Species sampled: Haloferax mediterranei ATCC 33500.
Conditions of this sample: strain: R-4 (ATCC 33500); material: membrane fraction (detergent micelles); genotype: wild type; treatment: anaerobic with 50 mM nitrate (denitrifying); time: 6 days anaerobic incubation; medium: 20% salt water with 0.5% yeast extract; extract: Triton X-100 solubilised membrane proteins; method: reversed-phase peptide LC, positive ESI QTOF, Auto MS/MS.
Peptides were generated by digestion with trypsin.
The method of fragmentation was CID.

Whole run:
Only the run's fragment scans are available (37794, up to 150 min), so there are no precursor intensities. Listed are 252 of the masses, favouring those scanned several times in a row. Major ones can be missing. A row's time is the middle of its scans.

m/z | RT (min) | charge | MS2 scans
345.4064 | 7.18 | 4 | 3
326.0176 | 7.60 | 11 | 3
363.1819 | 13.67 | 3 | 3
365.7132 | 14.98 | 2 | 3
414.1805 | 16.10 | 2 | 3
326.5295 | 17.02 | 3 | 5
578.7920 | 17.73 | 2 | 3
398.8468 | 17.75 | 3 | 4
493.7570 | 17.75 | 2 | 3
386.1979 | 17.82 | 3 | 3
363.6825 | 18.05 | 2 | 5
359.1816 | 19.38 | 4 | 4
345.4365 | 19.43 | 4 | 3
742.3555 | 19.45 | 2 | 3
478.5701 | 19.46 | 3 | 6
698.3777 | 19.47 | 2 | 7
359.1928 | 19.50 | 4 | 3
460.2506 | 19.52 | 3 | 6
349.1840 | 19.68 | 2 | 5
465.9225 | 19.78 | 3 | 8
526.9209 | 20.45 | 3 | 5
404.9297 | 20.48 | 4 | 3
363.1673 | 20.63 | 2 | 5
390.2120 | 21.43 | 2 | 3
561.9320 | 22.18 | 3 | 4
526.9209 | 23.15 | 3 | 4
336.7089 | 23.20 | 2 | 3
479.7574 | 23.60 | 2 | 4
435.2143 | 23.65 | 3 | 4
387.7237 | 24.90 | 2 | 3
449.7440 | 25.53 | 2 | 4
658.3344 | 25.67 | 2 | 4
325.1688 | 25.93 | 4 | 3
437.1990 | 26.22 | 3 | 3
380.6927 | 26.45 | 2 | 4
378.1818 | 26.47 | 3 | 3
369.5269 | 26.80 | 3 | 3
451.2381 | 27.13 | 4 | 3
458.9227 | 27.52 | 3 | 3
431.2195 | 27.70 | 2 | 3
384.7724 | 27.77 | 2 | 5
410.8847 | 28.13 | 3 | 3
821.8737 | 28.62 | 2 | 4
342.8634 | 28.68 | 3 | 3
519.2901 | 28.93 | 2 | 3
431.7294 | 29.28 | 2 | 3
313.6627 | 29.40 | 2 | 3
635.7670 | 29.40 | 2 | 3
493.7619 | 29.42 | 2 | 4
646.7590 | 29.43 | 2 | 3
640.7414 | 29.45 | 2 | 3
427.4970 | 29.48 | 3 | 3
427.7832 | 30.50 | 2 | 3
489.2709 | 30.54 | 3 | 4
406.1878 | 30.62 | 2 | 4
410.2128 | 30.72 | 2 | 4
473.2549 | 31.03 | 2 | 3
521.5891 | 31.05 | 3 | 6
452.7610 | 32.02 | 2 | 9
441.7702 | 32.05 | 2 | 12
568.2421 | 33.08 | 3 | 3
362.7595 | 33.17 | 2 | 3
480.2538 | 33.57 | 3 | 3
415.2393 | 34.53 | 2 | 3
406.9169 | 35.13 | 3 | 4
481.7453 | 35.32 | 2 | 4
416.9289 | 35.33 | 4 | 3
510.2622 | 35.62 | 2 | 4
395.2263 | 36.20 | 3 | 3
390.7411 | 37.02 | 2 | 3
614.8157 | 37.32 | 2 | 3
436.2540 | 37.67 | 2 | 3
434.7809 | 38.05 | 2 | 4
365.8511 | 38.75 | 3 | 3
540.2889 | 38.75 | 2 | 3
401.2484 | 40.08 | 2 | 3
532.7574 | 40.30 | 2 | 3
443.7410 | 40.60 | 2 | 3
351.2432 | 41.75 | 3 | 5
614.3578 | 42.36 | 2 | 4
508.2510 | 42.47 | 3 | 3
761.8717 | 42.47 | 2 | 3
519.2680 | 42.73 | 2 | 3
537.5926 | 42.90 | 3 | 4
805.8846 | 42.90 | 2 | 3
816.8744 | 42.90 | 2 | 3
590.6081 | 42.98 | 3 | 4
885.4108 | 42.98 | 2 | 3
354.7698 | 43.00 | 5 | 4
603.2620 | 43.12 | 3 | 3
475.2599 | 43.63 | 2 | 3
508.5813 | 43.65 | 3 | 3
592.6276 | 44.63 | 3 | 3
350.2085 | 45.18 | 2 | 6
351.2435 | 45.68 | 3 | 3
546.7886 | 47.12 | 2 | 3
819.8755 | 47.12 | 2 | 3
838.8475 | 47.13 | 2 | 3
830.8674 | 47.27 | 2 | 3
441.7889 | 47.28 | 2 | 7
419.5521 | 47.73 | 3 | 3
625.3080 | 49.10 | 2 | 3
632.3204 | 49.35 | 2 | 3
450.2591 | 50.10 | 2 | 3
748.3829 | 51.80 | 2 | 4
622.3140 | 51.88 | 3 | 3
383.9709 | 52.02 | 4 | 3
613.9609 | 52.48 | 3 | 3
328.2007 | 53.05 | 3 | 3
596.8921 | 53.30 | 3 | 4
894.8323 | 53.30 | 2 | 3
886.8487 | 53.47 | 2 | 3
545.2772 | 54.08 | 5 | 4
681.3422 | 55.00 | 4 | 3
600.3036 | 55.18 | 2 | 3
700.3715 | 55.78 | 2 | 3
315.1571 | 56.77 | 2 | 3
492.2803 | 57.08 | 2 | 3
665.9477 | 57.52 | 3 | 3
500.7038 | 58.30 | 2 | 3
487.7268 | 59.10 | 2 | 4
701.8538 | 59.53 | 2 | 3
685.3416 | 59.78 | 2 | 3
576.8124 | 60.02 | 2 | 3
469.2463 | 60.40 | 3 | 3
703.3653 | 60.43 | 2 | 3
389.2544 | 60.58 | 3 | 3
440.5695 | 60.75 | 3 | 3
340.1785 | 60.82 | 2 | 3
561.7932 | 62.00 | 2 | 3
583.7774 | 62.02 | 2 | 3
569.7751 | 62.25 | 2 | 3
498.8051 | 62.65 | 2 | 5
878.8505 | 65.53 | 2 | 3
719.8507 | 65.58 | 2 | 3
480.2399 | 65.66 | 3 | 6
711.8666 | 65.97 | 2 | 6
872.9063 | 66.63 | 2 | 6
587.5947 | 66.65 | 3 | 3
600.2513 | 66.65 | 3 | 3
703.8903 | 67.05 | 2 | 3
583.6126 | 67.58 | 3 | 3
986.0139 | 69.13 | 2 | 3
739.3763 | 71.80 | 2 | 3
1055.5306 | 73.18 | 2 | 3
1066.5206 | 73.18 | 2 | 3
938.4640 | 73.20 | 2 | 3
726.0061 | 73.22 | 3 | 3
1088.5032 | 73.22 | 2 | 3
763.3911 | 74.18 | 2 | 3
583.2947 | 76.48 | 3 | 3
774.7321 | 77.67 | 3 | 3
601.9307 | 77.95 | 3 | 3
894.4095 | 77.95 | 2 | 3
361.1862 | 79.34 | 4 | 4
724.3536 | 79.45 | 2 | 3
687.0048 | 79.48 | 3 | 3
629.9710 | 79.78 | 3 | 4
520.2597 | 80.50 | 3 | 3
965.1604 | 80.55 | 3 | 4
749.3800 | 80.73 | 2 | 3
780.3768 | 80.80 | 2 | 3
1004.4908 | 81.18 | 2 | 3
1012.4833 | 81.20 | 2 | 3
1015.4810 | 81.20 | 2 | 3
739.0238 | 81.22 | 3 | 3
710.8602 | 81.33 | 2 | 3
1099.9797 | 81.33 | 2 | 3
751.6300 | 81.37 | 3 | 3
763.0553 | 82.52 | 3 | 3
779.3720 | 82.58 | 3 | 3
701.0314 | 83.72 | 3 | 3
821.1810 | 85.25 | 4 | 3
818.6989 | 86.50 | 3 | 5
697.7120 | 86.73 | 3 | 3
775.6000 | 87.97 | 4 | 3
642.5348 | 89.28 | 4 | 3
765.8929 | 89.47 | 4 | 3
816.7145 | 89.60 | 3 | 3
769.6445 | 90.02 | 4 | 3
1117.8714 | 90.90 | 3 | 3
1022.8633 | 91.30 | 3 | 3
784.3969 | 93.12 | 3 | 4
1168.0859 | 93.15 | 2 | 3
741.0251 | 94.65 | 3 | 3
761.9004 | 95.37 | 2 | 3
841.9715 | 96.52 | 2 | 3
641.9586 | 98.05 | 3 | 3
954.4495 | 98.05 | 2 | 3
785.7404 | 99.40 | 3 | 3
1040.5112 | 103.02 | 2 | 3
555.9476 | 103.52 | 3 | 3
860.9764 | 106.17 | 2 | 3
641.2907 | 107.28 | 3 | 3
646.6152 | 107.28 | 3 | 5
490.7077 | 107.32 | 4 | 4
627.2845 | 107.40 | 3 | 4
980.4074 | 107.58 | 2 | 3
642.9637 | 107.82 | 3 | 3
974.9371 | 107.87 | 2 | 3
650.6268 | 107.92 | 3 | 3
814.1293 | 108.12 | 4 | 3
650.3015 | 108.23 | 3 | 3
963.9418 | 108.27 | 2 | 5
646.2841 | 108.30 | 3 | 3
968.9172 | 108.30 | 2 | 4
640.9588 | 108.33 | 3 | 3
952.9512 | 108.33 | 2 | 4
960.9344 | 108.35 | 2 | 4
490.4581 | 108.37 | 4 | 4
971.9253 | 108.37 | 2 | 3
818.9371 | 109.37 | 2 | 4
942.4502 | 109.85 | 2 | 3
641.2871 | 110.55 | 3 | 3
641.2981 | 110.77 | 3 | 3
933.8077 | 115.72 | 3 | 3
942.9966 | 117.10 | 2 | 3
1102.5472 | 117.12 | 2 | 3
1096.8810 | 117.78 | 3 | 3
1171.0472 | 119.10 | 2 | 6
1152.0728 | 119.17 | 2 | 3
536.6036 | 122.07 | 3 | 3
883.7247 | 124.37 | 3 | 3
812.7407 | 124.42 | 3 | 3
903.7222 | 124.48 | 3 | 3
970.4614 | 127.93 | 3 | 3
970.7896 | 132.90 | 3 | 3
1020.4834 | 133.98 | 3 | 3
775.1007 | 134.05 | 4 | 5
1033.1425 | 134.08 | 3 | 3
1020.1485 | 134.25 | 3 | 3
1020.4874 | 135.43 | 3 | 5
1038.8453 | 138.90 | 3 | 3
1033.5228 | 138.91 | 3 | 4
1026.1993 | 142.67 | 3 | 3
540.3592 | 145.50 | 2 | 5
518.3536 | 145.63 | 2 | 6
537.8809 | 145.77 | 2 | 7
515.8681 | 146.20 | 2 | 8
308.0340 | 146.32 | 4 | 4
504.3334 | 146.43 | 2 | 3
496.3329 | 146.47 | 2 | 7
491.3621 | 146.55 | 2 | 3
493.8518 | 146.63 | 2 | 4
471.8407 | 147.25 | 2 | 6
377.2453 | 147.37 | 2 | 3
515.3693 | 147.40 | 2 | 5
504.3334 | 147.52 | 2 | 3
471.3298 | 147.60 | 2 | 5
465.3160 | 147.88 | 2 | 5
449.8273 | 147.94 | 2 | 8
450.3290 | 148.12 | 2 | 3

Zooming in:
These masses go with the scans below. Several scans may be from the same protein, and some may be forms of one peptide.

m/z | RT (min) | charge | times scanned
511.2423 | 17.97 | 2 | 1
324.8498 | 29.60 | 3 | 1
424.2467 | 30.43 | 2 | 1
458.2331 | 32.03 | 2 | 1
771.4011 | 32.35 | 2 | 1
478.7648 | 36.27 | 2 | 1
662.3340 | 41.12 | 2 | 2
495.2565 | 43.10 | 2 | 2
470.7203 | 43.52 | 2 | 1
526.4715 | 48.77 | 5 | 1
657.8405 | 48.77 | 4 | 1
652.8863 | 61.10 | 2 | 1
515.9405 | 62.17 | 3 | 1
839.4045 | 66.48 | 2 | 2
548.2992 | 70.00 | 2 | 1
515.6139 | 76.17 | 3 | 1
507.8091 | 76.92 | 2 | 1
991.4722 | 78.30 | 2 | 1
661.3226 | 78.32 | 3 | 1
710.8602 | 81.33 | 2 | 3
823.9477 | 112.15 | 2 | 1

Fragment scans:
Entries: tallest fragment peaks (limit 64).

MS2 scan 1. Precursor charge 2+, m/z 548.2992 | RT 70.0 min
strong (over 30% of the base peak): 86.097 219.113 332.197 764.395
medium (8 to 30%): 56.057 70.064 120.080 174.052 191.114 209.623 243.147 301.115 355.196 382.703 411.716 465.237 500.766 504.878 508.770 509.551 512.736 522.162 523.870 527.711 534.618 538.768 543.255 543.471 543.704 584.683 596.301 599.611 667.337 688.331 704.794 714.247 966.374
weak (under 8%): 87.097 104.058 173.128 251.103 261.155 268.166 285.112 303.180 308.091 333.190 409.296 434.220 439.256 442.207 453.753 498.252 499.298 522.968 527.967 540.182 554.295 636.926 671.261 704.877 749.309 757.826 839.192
Annotation:
mz,ion
596.301,y6
667.337,y7
764.395,y8
382.703,y8(2+)
219.113,b2
332.197,b3
70.064,Imm-P
86.097,Imm-L/I
120.080,Imm-F
Call: FAIPAFGSTGK (good, 90%)
Source protein: Molybdopterin oxidoreductase (moz, I3R6P0)

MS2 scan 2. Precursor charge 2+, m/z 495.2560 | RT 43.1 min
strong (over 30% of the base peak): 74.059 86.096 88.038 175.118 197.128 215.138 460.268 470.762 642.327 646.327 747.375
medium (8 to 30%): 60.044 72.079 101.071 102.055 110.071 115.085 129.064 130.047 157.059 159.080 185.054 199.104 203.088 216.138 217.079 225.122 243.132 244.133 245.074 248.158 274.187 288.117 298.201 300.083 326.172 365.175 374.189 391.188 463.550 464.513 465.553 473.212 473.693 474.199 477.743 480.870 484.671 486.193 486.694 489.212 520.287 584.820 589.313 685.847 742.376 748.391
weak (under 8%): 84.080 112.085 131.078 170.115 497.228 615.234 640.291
Annotation:
mz,ion
175.118,y1
274.187,y2
460.268,y3
589.313,y4
646.327,y5
747.375,y6
374.189,y6(2+)
243.132,b2
225.122,b2-18
326.172,b3-18
102.055,a1
215.138,a2
288.117,int. TGE
474.199,int. TGEW
72.079,Imm-V
74.059,Imm-T
86.096,Imm-L/I
112.085,Imm-R-17
Call: EITGEWVR (firm, 99%)
Source protein: Aldo/keto reductase (HFX_1958, I3R5Z4)

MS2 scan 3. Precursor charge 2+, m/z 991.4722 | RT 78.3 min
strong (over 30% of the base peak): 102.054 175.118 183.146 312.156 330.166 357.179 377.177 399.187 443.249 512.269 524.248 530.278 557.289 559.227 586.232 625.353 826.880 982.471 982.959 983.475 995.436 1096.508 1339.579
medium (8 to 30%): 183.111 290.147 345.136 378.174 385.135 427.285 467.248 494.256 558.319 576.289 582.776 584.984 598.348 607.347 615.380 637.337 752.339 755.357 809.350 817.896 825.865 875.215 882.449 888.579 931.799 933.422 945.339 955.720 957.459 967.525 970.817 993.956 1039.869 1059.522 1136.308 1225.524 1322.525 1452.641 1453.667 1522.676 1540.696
Annotation:
mz,ion
175.118,y1
290.147,y2
377.177,y3
524.248,y4
637.337,y5
995.436,y8
1096.508,y9
1225.524,y10
1339.579,y11
1452.641,y12
826.880,y14(2+)
330.166,b3
443.249,b4
530.278,b5
1322.525,y11-17
1522.676,y13-17
817.896,y14-18(2+)
183.111,b2-18
312.156,b3-18
512.269,b5-18
625.353,b6-18
982.471,parent-18(2+)
982.959,parent-17(2+)
357.179,int. INE
102.054,Imm-E
Call: LSELSINETENDLFSDR (firm, 99%)
Source protein: Gas vesicle protein F (gvpF, Q02231)

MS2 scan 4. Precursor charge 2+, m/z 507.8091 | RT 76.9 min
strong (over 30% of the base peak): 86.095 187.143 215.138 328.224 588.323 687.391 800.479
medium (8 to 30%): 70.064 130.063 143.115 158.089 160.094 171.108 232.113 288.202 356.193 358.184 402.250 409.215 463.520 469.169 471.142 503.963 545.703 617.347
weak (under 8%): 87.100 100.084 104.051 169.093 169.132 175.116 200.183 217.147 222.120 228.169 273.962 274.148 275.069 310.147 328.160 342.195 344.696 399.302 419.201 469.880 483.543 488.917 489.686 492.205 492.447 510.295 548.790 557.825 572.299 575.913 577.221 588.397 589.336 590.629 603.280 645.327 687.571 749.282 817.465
Annotation:
mz,ion
175.116,y1
288.202,y2
402.250,y3
588.323,y4
687.391,y5
800.479,y6
215.138,b2
328.224,b3
187.143,a2
86.095,Imm-L/I
87.100,Imm-L/I iso1
Call: TLIVWNIR (firm, 99%)
Source protein: Cobalamin import system permease protein BtuC (btuC, I3R5N0)

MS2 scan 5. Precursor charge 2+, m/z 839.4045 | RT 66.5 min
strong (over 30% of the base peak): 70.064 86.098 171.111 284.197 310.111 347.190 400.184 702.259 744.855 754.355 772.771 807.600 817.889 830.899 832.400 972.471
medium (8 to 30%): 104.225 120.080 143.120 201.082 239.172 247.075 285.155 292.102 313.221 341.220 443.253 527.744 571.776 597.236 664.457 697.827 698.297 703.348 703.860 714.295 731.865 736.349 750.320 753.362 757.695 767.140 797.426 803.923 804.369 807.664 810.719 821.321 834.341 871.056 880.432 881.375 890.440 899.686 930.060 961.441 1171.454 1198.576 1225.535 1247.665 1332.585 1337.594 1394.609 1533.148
Annotation:
mz,ion
347.190,y3
832.400,y8
961.441,y9
1337.594,y13
1394.609,y14
754.355,y15(2+)
171.111,b2
284.197,b3
341.220,b4
143.120,a2
313.221,a4
830.899,parent-17(2+)
285.155,int. LGGG
86.098,Imm-L/I
120.080,Imm-F
Call: GLLGGGDFEEADAVAEK (good, 90%)
Source protein: Probable glucose-6-phosphate isomerase (pgi, I3R692)

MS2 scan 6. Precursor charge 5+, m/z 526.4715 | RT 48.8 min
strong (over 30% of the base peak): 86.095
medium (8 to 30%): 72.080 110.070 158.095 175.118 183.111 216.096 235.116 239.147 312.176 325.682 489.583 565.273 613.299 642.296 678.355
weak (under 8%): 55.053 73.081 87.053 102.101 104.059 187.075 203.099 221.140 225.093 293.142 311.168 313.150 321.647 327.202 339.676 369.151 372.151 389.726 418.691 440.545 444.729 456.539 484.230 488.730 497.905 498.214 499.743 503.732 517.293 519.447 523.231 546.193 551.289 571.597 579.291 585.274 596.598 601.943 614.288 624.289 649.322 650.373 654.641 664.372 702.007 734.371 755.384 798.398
Annotation:
mz,ion
175.118,y1
312.176,y2
484.230,y4
585.274,y5
293.142,y5(2+)
642.296,y6
321.647,y6(2+)
755.384,y7
489.583,y13(3+)
613.299,y16(3+)
565.273,b6
678.355,b7
339.676,b7(2+)
158.095,y1-17
624.289,y6-18
444.729,b9-17(2+)
216.096,int. GTG
369.151,int. HSSG
372.151,int. NEQ
579.291,int. PHSSGL
72.080,Imm-V
86.095,Imm-L/I
110.070,Imm-H
Call: VPHSSGLLNEQVRPETELGTGDHR (good, 90%)
Source protein: Aldo/keto reductase (HFX_1958, I3R5Z4)

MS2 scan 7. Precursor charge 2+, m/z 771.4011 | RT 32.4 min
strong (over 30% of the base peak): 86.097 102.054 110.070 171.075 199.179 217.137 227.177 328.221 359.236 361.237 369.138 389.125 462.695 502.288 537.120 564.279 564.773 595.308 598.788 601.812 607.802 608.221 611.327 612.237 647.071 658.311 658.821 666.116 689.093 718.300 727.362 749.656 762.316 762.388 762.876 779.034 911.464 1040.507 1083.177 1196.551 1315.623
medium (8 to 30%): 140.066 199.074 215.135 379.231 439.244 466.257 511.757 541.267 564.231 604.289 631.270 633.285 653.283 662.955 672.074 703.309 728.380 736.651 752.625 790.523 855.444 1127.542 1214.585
Annotation:
mz,ion
359.236,y3
611.327,y5
911.464,y9
1040.507,y10
1127.542,y11
564.279,y11(2+)
1214.585,y12
607.802,y12(2+)
1315.623,y13
658.311,y13(2+)
227.177,b2
328.221,b3
502.288,b5
511.757,y10-18(2+)
1196.551,y12-18
598.788,y12-18(2+)
727.362,b8-18
199.179,a2
762.388,parent-18(2+)
762.876,parent-17(2+)
86.097,Imm-L/I
102.054,Imm-E
110.070,Imm-H
Call: IITSSEGGVSHDAIR (firm, 99%)
Source protein: Gas vesicle protein F (gvpF, Q02231)

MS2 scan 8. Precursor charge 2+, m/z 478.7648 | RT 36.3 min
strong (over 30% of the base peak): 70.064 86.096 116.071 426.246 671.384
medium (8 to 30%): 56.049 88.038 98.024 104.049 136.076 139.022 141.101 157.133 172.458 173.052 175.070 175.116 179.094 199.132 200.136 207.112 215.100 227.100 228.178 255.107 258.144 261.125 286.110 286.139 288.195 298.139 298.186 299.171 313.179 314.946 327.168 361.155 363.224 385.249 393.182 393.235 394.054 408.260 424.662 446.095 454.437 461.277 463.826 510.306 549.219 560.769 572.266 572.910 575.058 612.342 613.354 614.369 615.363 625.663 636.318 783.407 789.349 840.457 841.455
Annotation:
mz,ion
175.116,y1
385.249,y3
614.369,y5
671.384,y6
286.139,b3
572.266,b6
299.171,y5-17(2+)
258.144,a3
327.168,int. QTP
70.064,Imm-P
86.096,Imm-L/I
Call: DGLGQTPLR (good, 95%)
Source protein: Probable glucose-6-phosphate isomerase (pgi, I3R692)

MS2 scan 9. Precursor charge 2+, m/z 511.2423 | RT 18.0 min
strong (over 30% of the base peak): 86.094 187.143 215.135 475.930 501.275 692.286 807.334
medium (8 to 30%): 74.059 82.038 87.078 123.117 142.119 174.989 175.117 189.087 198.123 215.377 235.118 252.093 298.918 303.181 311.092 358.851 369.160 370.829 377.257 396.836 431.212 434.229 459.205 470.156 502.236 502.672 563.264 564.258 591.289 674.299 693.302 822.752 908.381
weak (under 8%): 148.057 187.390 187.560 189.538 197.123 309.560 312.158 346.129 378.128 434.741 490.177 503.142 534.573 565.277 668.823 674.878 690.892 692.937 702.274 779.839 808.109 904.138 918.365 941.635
Annotation:
mz,ion
175.117,y1
303.181,y2
563.264,y4
807.334,y6
908.381,y7
215.135,b2
459.205,b4
674.299,y5-18
312.158,b3-18
187.143,a2
431.212,a4
502.236,parent-18(2+)
74.059,Imm-T
86.094,Imm-L/I
Call: LTDEEMQR (good, 90%)
Source protein: Aldo/keto reductase (HFX_1958, I3R5Z4)

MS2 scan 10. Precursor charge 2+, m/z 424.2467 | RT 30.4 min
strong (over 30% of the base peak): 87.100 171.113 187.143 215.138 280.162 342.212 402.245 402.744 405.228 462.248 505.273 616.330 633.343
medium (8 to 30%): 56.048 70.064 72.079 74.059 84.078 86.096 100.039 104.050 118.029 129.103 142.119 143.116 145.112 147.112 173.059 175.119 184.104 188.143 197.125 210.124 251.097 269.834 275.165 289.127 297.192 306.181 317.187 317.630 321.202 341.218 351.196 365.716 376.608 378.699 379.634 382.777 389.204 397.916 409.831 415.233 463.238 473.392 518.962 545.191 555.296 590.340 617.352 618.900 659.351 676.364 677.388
Annotation:
mz,ion
175.119,y1
405.228,y3
462.248,y4
633.343,y5
215.138,b2
197.125,b2-18
74.059,a1
187.143,a2
415.233,parent-18(2+)
342.212,int. LK[Carbamyl]G
72.079,Imm-V
86.096,Imm-L/I
104.050,Imm-M
Call: TLK[Carbamyl]GVMR (good, 90%)
Source protein: Gas vesicle protein F (gvpF, Q02231)

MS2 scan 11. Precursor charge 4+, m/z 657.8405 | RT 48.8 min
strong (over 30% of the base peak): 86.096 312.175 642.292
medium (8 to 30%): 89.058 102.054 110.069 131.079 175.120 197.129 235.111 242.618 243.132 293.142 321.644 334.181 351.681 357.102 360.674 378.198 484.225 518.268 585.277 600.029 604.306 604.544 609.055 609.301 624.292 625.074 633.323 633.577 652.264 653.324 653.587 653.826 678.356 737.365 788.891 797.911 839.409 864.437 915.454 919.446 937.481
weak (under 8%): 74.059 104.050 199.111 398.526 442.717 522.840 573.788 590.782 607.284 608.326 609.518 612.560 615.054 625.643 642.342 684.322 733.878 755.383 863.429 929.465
Same neutral mass as scan 6, in a different charge state and at about the same time. The peaks in common include that scan's b7, y1, y2, y4, y5, y5(2+), y6 and y7.
Annotation:
mz,ion
175.120,y1
312.175,y2
484.225,y4
242.618,y4(2+)
585.277,y5
293.142,y5(2+)
642.292,y6
755.383,y7
378.198,y7(2+)
442.717,y8(2+)
733.878,y13(2+)
797.911,y14(2+)
919.446,y16(2+)
197.129,b2
678.356,b7
937.481,b17(2+)
624.292,y6-18
737.365,y7-18
788.891,y14-18(2+)
864.437,b16-17(2+)
653.324,parent-18(4+)
653.587,parent-17(4+)
86.096,Imm-L/I
102.054,Imm-E
110.069,Imm-H
Call: VPHSSGLLNEQVRPETELGTGDHR (firm, 99%)
Source protein: Aldo/keto reductase (HFX_1958, I3R5Z4)

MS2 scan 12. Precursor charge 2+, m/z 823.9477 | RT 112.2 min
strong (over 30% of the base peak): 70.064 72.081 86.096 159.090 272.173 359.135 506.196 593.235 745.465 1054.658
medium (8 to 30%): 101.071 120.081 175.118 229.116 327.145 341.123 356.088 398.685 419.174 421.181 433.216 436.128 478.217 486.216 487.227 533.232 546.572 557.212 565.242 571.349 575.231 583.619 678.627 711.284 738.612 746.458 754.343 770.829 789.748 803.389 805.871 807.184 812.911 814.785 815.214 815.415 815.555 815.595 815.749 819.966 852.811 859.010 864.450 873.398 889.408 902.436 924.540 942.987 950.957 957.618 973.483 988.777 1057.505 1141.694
Annotation:
mz,ion
745.465,y7
957.618,y9
1054.658,y10
1141.694,y11
571.349,y11(2+)
359.135,b3
506.196,b4
593.235,b5
902.436,b8
973.483,b9
341.123,b3-18
575.231,b5-18
565.242,a5
70.064,Imm-P
72.081,Imm-V
86.096,Imm-L/I
120.081,Imm-F
159.090,Imm-W
Call: GDWFSPLVAPVFIAK (good, 90%)
Source protein: Molybdopterin oxidoreductase (moz, I3R6P0)

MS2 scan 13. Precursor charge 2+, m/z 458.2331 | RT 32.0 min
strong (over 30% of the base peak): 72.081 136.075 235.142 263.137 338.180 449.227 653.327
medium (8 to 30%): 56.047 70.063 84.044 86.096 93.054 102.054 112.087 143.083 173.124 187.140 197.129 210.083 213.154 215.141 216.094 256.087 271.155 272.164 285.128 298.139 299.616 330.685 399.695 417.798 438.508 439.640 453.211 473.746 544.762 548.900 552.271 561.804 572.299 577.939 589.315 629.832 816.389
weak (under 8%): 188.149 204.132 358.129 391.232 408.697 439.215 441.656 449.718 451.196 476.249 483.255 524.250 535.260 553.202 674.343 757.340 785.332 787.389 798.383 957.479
Annotation:
mz,ion
338.180,y2
453.211,y3
552.271,y4
653.327,y5
816.389,y6
408.697,y6(2+)
263.137,b2
535.260,y4-17
798.383,y6-18
399.695,y6-18(2+)
235.142,a2
449.227,parent-18(2+)
449.718,parent-17(2+)
72.081,Imm-V
112.087,Imm-R-17
136.075,Imm-Y
Call: VYTVDYR (firm, 98%)
Source protein: Gas vesicle protein F (gvpF, Q02231)

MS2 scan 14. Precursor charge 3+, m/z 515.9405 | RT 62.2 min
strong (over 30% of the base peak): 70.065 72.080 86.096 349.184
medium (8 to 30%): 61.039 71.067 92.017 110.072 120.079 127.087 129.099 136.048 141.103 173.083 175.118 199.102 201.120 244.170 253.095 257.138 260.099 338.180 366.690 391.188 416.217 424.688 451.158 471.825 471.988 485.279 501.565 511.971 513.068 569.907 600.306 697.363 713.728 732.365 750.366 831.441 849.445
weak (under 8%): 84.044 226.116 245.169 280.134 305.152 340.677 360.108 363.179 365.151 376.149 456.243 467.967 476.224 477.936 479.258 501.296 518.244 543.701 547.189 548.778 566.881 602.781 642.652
Annotation:
mz,ion
175.118,y1
485.279,y5
600.306,y6
697.363,y7
349.184,y7(2+)
253.095,b2
750.366,b7
849.445,b8
340.677,y7-17(2+)
732.365,b7-18
366.690,b7-18(2+)
831.441,b8-18
416.217,b8-18(2+)
338.180,a3
70.065,Imm-P
72.080,Imm-V
86.096,Imm-L/I
110.072,Imm-H
71.067,Imm-P iso1
Call: HDLPSLSVPDGVPGR (good, 90%)
Source protein: Probable glucose-6-phosphate isomerase (pgi, I3R692)

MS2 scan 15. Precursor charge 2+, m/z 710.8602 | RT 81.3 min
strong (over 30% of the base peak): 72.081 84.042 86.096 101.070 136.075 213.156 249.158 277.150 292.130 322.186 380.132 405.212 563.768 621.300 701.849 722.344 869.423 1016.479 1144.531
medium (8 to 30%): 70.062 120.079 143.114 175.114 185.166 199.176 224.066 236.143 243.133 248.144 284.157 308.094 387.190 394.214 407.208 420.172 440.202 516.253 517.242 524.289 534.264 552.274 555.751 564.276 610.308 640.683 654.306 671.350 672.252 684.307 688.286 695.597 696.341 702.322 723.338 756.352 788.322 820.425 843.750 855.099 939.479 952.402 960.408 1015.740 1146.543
Annotation:
mz,ion
322.186,y2
534.264,y4
621.300,y5
722.344,y6
869.423,y7
1016.479,y8
1144.531,y9
654.306,y10(2+)
277.150,b2
405.212,b3
552.274,b4
516.253,y4-18
517.242,y4-17
563.768,y9-18(2+)
249.158,a2
701.849,parent-18(2+)
702.322,parent-17(2+)
292.130,int. YQ
70.062,Imm-P
86.096,Imm-L/I
101.070,Imm-Q
120.079,Imm-F
136.075,Imm-Y
Call: IYQFFTSPDFR (good, 90%)
Source protein: Molybdopterin oxidoreductase (moz, I3R6P0)

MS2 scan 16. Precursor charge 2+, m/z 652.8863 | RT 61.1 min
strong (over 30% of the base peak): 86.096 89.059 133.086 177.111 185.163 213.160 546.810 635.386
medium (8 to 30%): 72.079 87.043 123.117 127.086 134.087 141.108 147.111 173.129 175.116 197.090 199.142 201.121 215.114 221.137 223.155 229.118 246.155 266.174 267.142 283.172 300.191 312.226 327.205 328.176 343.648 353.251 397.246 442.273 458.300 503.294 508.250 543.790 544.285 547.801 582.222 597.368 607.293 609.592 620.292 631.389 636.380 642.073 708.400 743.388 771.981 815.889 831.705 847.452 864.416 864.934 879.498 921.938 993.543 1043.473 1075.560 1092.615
Annotation:
mz,ion
175.116,y1
246.155,y2
458.300,y4
708.400,y6
879.498,y7
993.543,y8
1092.615,y9
546.810,y9(2+)
213.160,b2
312.226,b3
597.368,b5
847.452,b7
185.163,a2
72.079,Imm-V
86.096,Imm-L/I
Call: LVVNK[Carbamyl]SYLVAR (good, 90%)
Source protein: Gas vesicle protein F (gvpF, Q02231)

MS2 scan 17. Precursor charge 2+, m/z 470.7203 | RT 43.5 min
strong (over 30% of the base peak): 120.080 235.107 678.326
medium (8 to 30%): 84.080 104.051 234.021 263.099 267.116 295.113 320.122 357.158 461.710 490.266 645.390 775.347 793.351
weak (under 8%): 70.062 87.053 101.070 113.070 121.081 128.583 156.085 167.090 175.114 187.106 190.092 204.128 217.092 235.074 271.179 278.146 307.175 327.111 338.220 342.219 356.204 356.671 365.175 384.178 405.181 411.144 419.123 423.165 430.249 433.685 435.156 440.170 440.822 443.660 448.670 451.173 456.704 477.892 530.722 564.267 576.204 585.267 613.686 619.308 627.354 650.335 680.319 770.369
Annotation:
mz,ion
490.266,y4
678.326,y6
793.351,y7
263.099,b2
320.122,b3
451.173,b4
271.179,y2-17
775.347,y7-18
235.107,a2
461.710,parent-18(2+)
419.123,int. DGMD
104.051,Imm-M
120.080,Imm-F
Call: FDGMDSLR (good, 90%)
Source protein: Aldo/keto reductase (HFX_1958, I3R5Z4)

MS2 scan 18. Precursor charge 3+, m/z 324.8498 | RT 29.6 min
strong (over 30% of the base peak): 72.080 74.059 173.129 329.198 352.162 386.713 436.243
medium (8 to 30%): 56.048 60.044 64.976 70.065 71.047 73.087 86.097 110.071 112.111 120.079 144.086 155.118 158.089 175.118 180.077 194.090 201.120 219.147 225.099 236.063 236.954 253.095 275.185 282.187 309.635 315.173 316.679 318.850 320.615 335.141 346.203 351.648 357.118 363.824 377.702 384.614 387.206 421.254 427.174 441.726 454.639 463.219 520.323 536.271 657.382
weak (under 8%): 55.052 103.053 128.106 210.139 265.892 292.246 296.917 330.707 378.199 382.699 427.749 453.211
Annotation:
mz,ion
175.118,y1
421.254,y3
520.323,y4
657.382,y5
329.198,y5(2+)
386.713,y6(2+)
436.243,y7(2+)
201.120,b2
453.211,b4
377.702,y6-18(2+)
378.199,y6-17(2+)
74.059,a1
173.129,a2
225.099,int. DH-28
253.095,int. DH
352.162,int. VDH
72.080,Imm-V
110.071,Imm-H
120.079,Imm-F
Call: TVDHVFVR (firm, 99%)
Source protein: Endonuclease/exonuclease/phosphatase (BM92_06500, M0J373)

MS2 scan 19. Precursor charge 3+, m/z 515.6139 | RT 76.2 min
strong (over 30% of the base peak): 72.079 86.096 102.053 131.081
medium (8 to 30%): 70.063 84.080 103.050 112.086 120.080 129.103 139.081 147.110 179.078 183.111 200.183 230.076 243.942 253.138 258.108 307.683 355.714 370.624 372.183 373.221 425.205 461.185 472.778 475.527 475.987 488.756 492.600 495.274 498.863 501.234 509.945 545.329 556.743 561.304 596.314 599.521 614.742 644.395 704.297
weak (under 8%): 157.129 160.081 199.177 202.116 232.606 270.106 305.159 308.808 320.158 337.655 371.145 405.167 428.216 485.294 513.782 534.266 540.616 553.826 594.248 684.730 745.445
Annotation:
mz,ion
147.110,y1
545.329,y5
644.395,y6
745.445,y7
373.221,y7(2+)
501.234,b5
129.103,y1-18
596.314,b6-18
131.081,a2
509.945,parent-17(3+)
72.079,Imm-V
84.080,Imm-K-17
86.096,Imm-L/I
102.053,Imm-E
Call: SALNDIEGTVELGVK (good, 90%)
Source protein: Gas vesicle protein F (gvpF, Q02231)

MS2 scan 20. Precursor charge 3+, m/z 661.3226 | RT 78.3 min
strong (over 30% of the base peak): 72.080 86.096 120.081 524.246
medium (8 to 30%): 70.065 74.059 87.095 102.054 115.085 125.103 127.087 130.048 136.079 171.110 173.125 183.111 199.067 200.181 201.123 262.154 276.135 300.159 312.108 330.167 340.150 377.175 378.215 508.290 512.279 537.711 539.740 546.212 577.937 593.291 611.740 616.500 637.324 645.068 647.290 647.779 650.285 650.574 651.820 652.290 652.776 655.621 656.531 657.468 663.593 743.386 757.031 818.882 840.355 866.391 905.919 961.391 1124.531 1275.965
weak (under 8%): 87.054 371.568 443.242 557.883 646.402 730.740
The same neutral mass as scan 3, in a different charge state and at about the same time. The peaks in common include that scan's b3, b4, y3, y4 and y5.
Annotation:
mz,ion
377.175,y3
524.246,y4
637.324,y5
866.391,y7
201.123,b2
330.167,b3
443.242,b4
539.740,y9-18(2+)
183.111,b2-18
512.279,b5-18
173.125,a2
74.059,Imm-T
86.096,Imm-L/I
87.054,Imm-N
102.054,Imm-E
120.081,Imm-F
Call: LSELSINETENDLFSDR (good, 90%)
Source protein: Gas vesicle protein F (gvpF, Q02231)

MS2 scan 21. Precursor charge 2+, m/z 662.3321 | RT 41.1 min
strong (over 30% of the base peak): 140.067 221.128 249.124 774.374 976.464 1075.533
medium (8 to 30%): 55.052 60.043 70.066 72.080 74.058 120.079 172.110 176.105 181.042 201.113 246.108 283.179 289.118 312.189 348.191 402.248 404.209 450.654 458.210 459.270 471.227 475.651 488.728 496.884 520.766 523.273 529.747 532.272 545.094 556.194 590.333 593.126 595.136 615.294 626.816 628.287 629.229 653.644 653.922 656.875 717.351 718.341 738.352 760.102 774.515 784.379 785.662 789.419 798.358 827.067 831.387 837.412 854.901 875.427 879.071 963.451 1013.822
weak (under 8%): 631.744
Annotation:
mz,ion
402.248,y3
459.270,y4
717.351,y6
774.374,y7
875.427,y8
976.464,y9
1075.533,y10
249.124,b2
348.191,b3
532.272,b5-18
718.341,b7-18
221.128,a2
72.080,Imm-V
120.079,Imm-F
Call: TFVTTGEEGNLR (firm, 99%)
Source protein: Probable glucose-6-phosphate isomerase (pgi, I3R692)

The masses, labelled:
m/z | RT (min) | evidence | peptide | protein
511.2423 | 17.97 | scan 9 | LTDEEMQR | Aldo/keto reductase (I3R5Z4)
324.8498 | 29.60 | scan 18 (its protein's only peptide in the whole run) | TVDHVFVR | Endonuclease/exonuclease/phosphatase (M0J373) (rests on one peptide)
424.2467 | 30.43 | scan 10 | TLK[Carbamyl]GVMR | gvpF
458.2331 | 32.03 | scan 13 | VYTVDYR | gvpF
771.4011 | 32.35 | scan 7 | IITSSEGGVSHDAIR | gvpF
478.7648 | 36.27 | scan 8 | DGLGQTPLR | pgi
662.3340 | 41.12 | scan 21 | TFVTTGEEGNLR | pgi
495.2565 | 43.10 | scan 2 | EITGEWVR | Aldo/keto reductase (I3R5Z4)
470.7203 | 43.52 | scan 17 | FDGMDSLR | Aldo/keto reductase (I3R5Z4)
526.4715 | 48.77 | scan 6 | VPHSSGLLNEQVRPETELGTGDHR | Aldo/keto reductase (I3R5Z4)
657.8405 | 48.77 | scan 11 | VPHSSGLLNEQVRPETELGTGDHR | Aldo/keto reductase (I3R5Z4)
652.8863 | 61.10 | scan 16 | LVVNK[Carbamyl]SYLVAR | gvpF
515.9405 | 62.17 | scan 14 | HDLPSLSVPDGVPGR | pgi
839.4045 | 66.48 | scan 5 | GLLGGGDFEEADAVAEK | pgi
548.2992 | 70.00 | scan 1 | FAIPAFGSTGK | moz
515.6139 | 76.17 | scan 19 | SALNDIEGTVELGVK | gvpF
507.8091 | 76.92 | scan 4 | TLIVWNIR | btuC
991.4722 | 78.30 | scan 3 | LSELSINETENDLFSDR | gvpF
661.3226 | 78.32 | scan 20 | LSELSINETENDLFSDR | gvpF
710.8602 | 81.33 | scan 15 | IYQFFTSPDFR | moz
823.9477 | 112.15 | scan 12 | GDWFSPLVAPVFIAK | moz

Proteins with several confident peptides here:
- Scans 1, 12 and 15: 3 peptides of Molybdopterin oxidoreductase (moz, I3R6P0). These scans cover residues 10-20, 120-130 and 213-227 of its 449 residues.
- Scans 2, 6, 9, 11 and 17: 4 peptides of Aldo/keto reductase (HFX_1958, I3R5Z4). These scans cover residues 101-108, 213-236, 304-311 and 325-332 of its 357 residues.
- Scans 3, 7, 10, 13, 16, 19 and 20: 6 peptides of Gas vesicle protein F (gvpF, Q02231). These scans cover residues 29-35, 89-95, 103-132 and 139-166 of its 213 residues.
- Scans 5, 8, 14 and 21: 4 peptides of Probable glucose-6-phosphate isomerase (pgi, I3R692). These scans cover residues 158-169, 175-189, 276-284 and 408-424 of its 430 residues.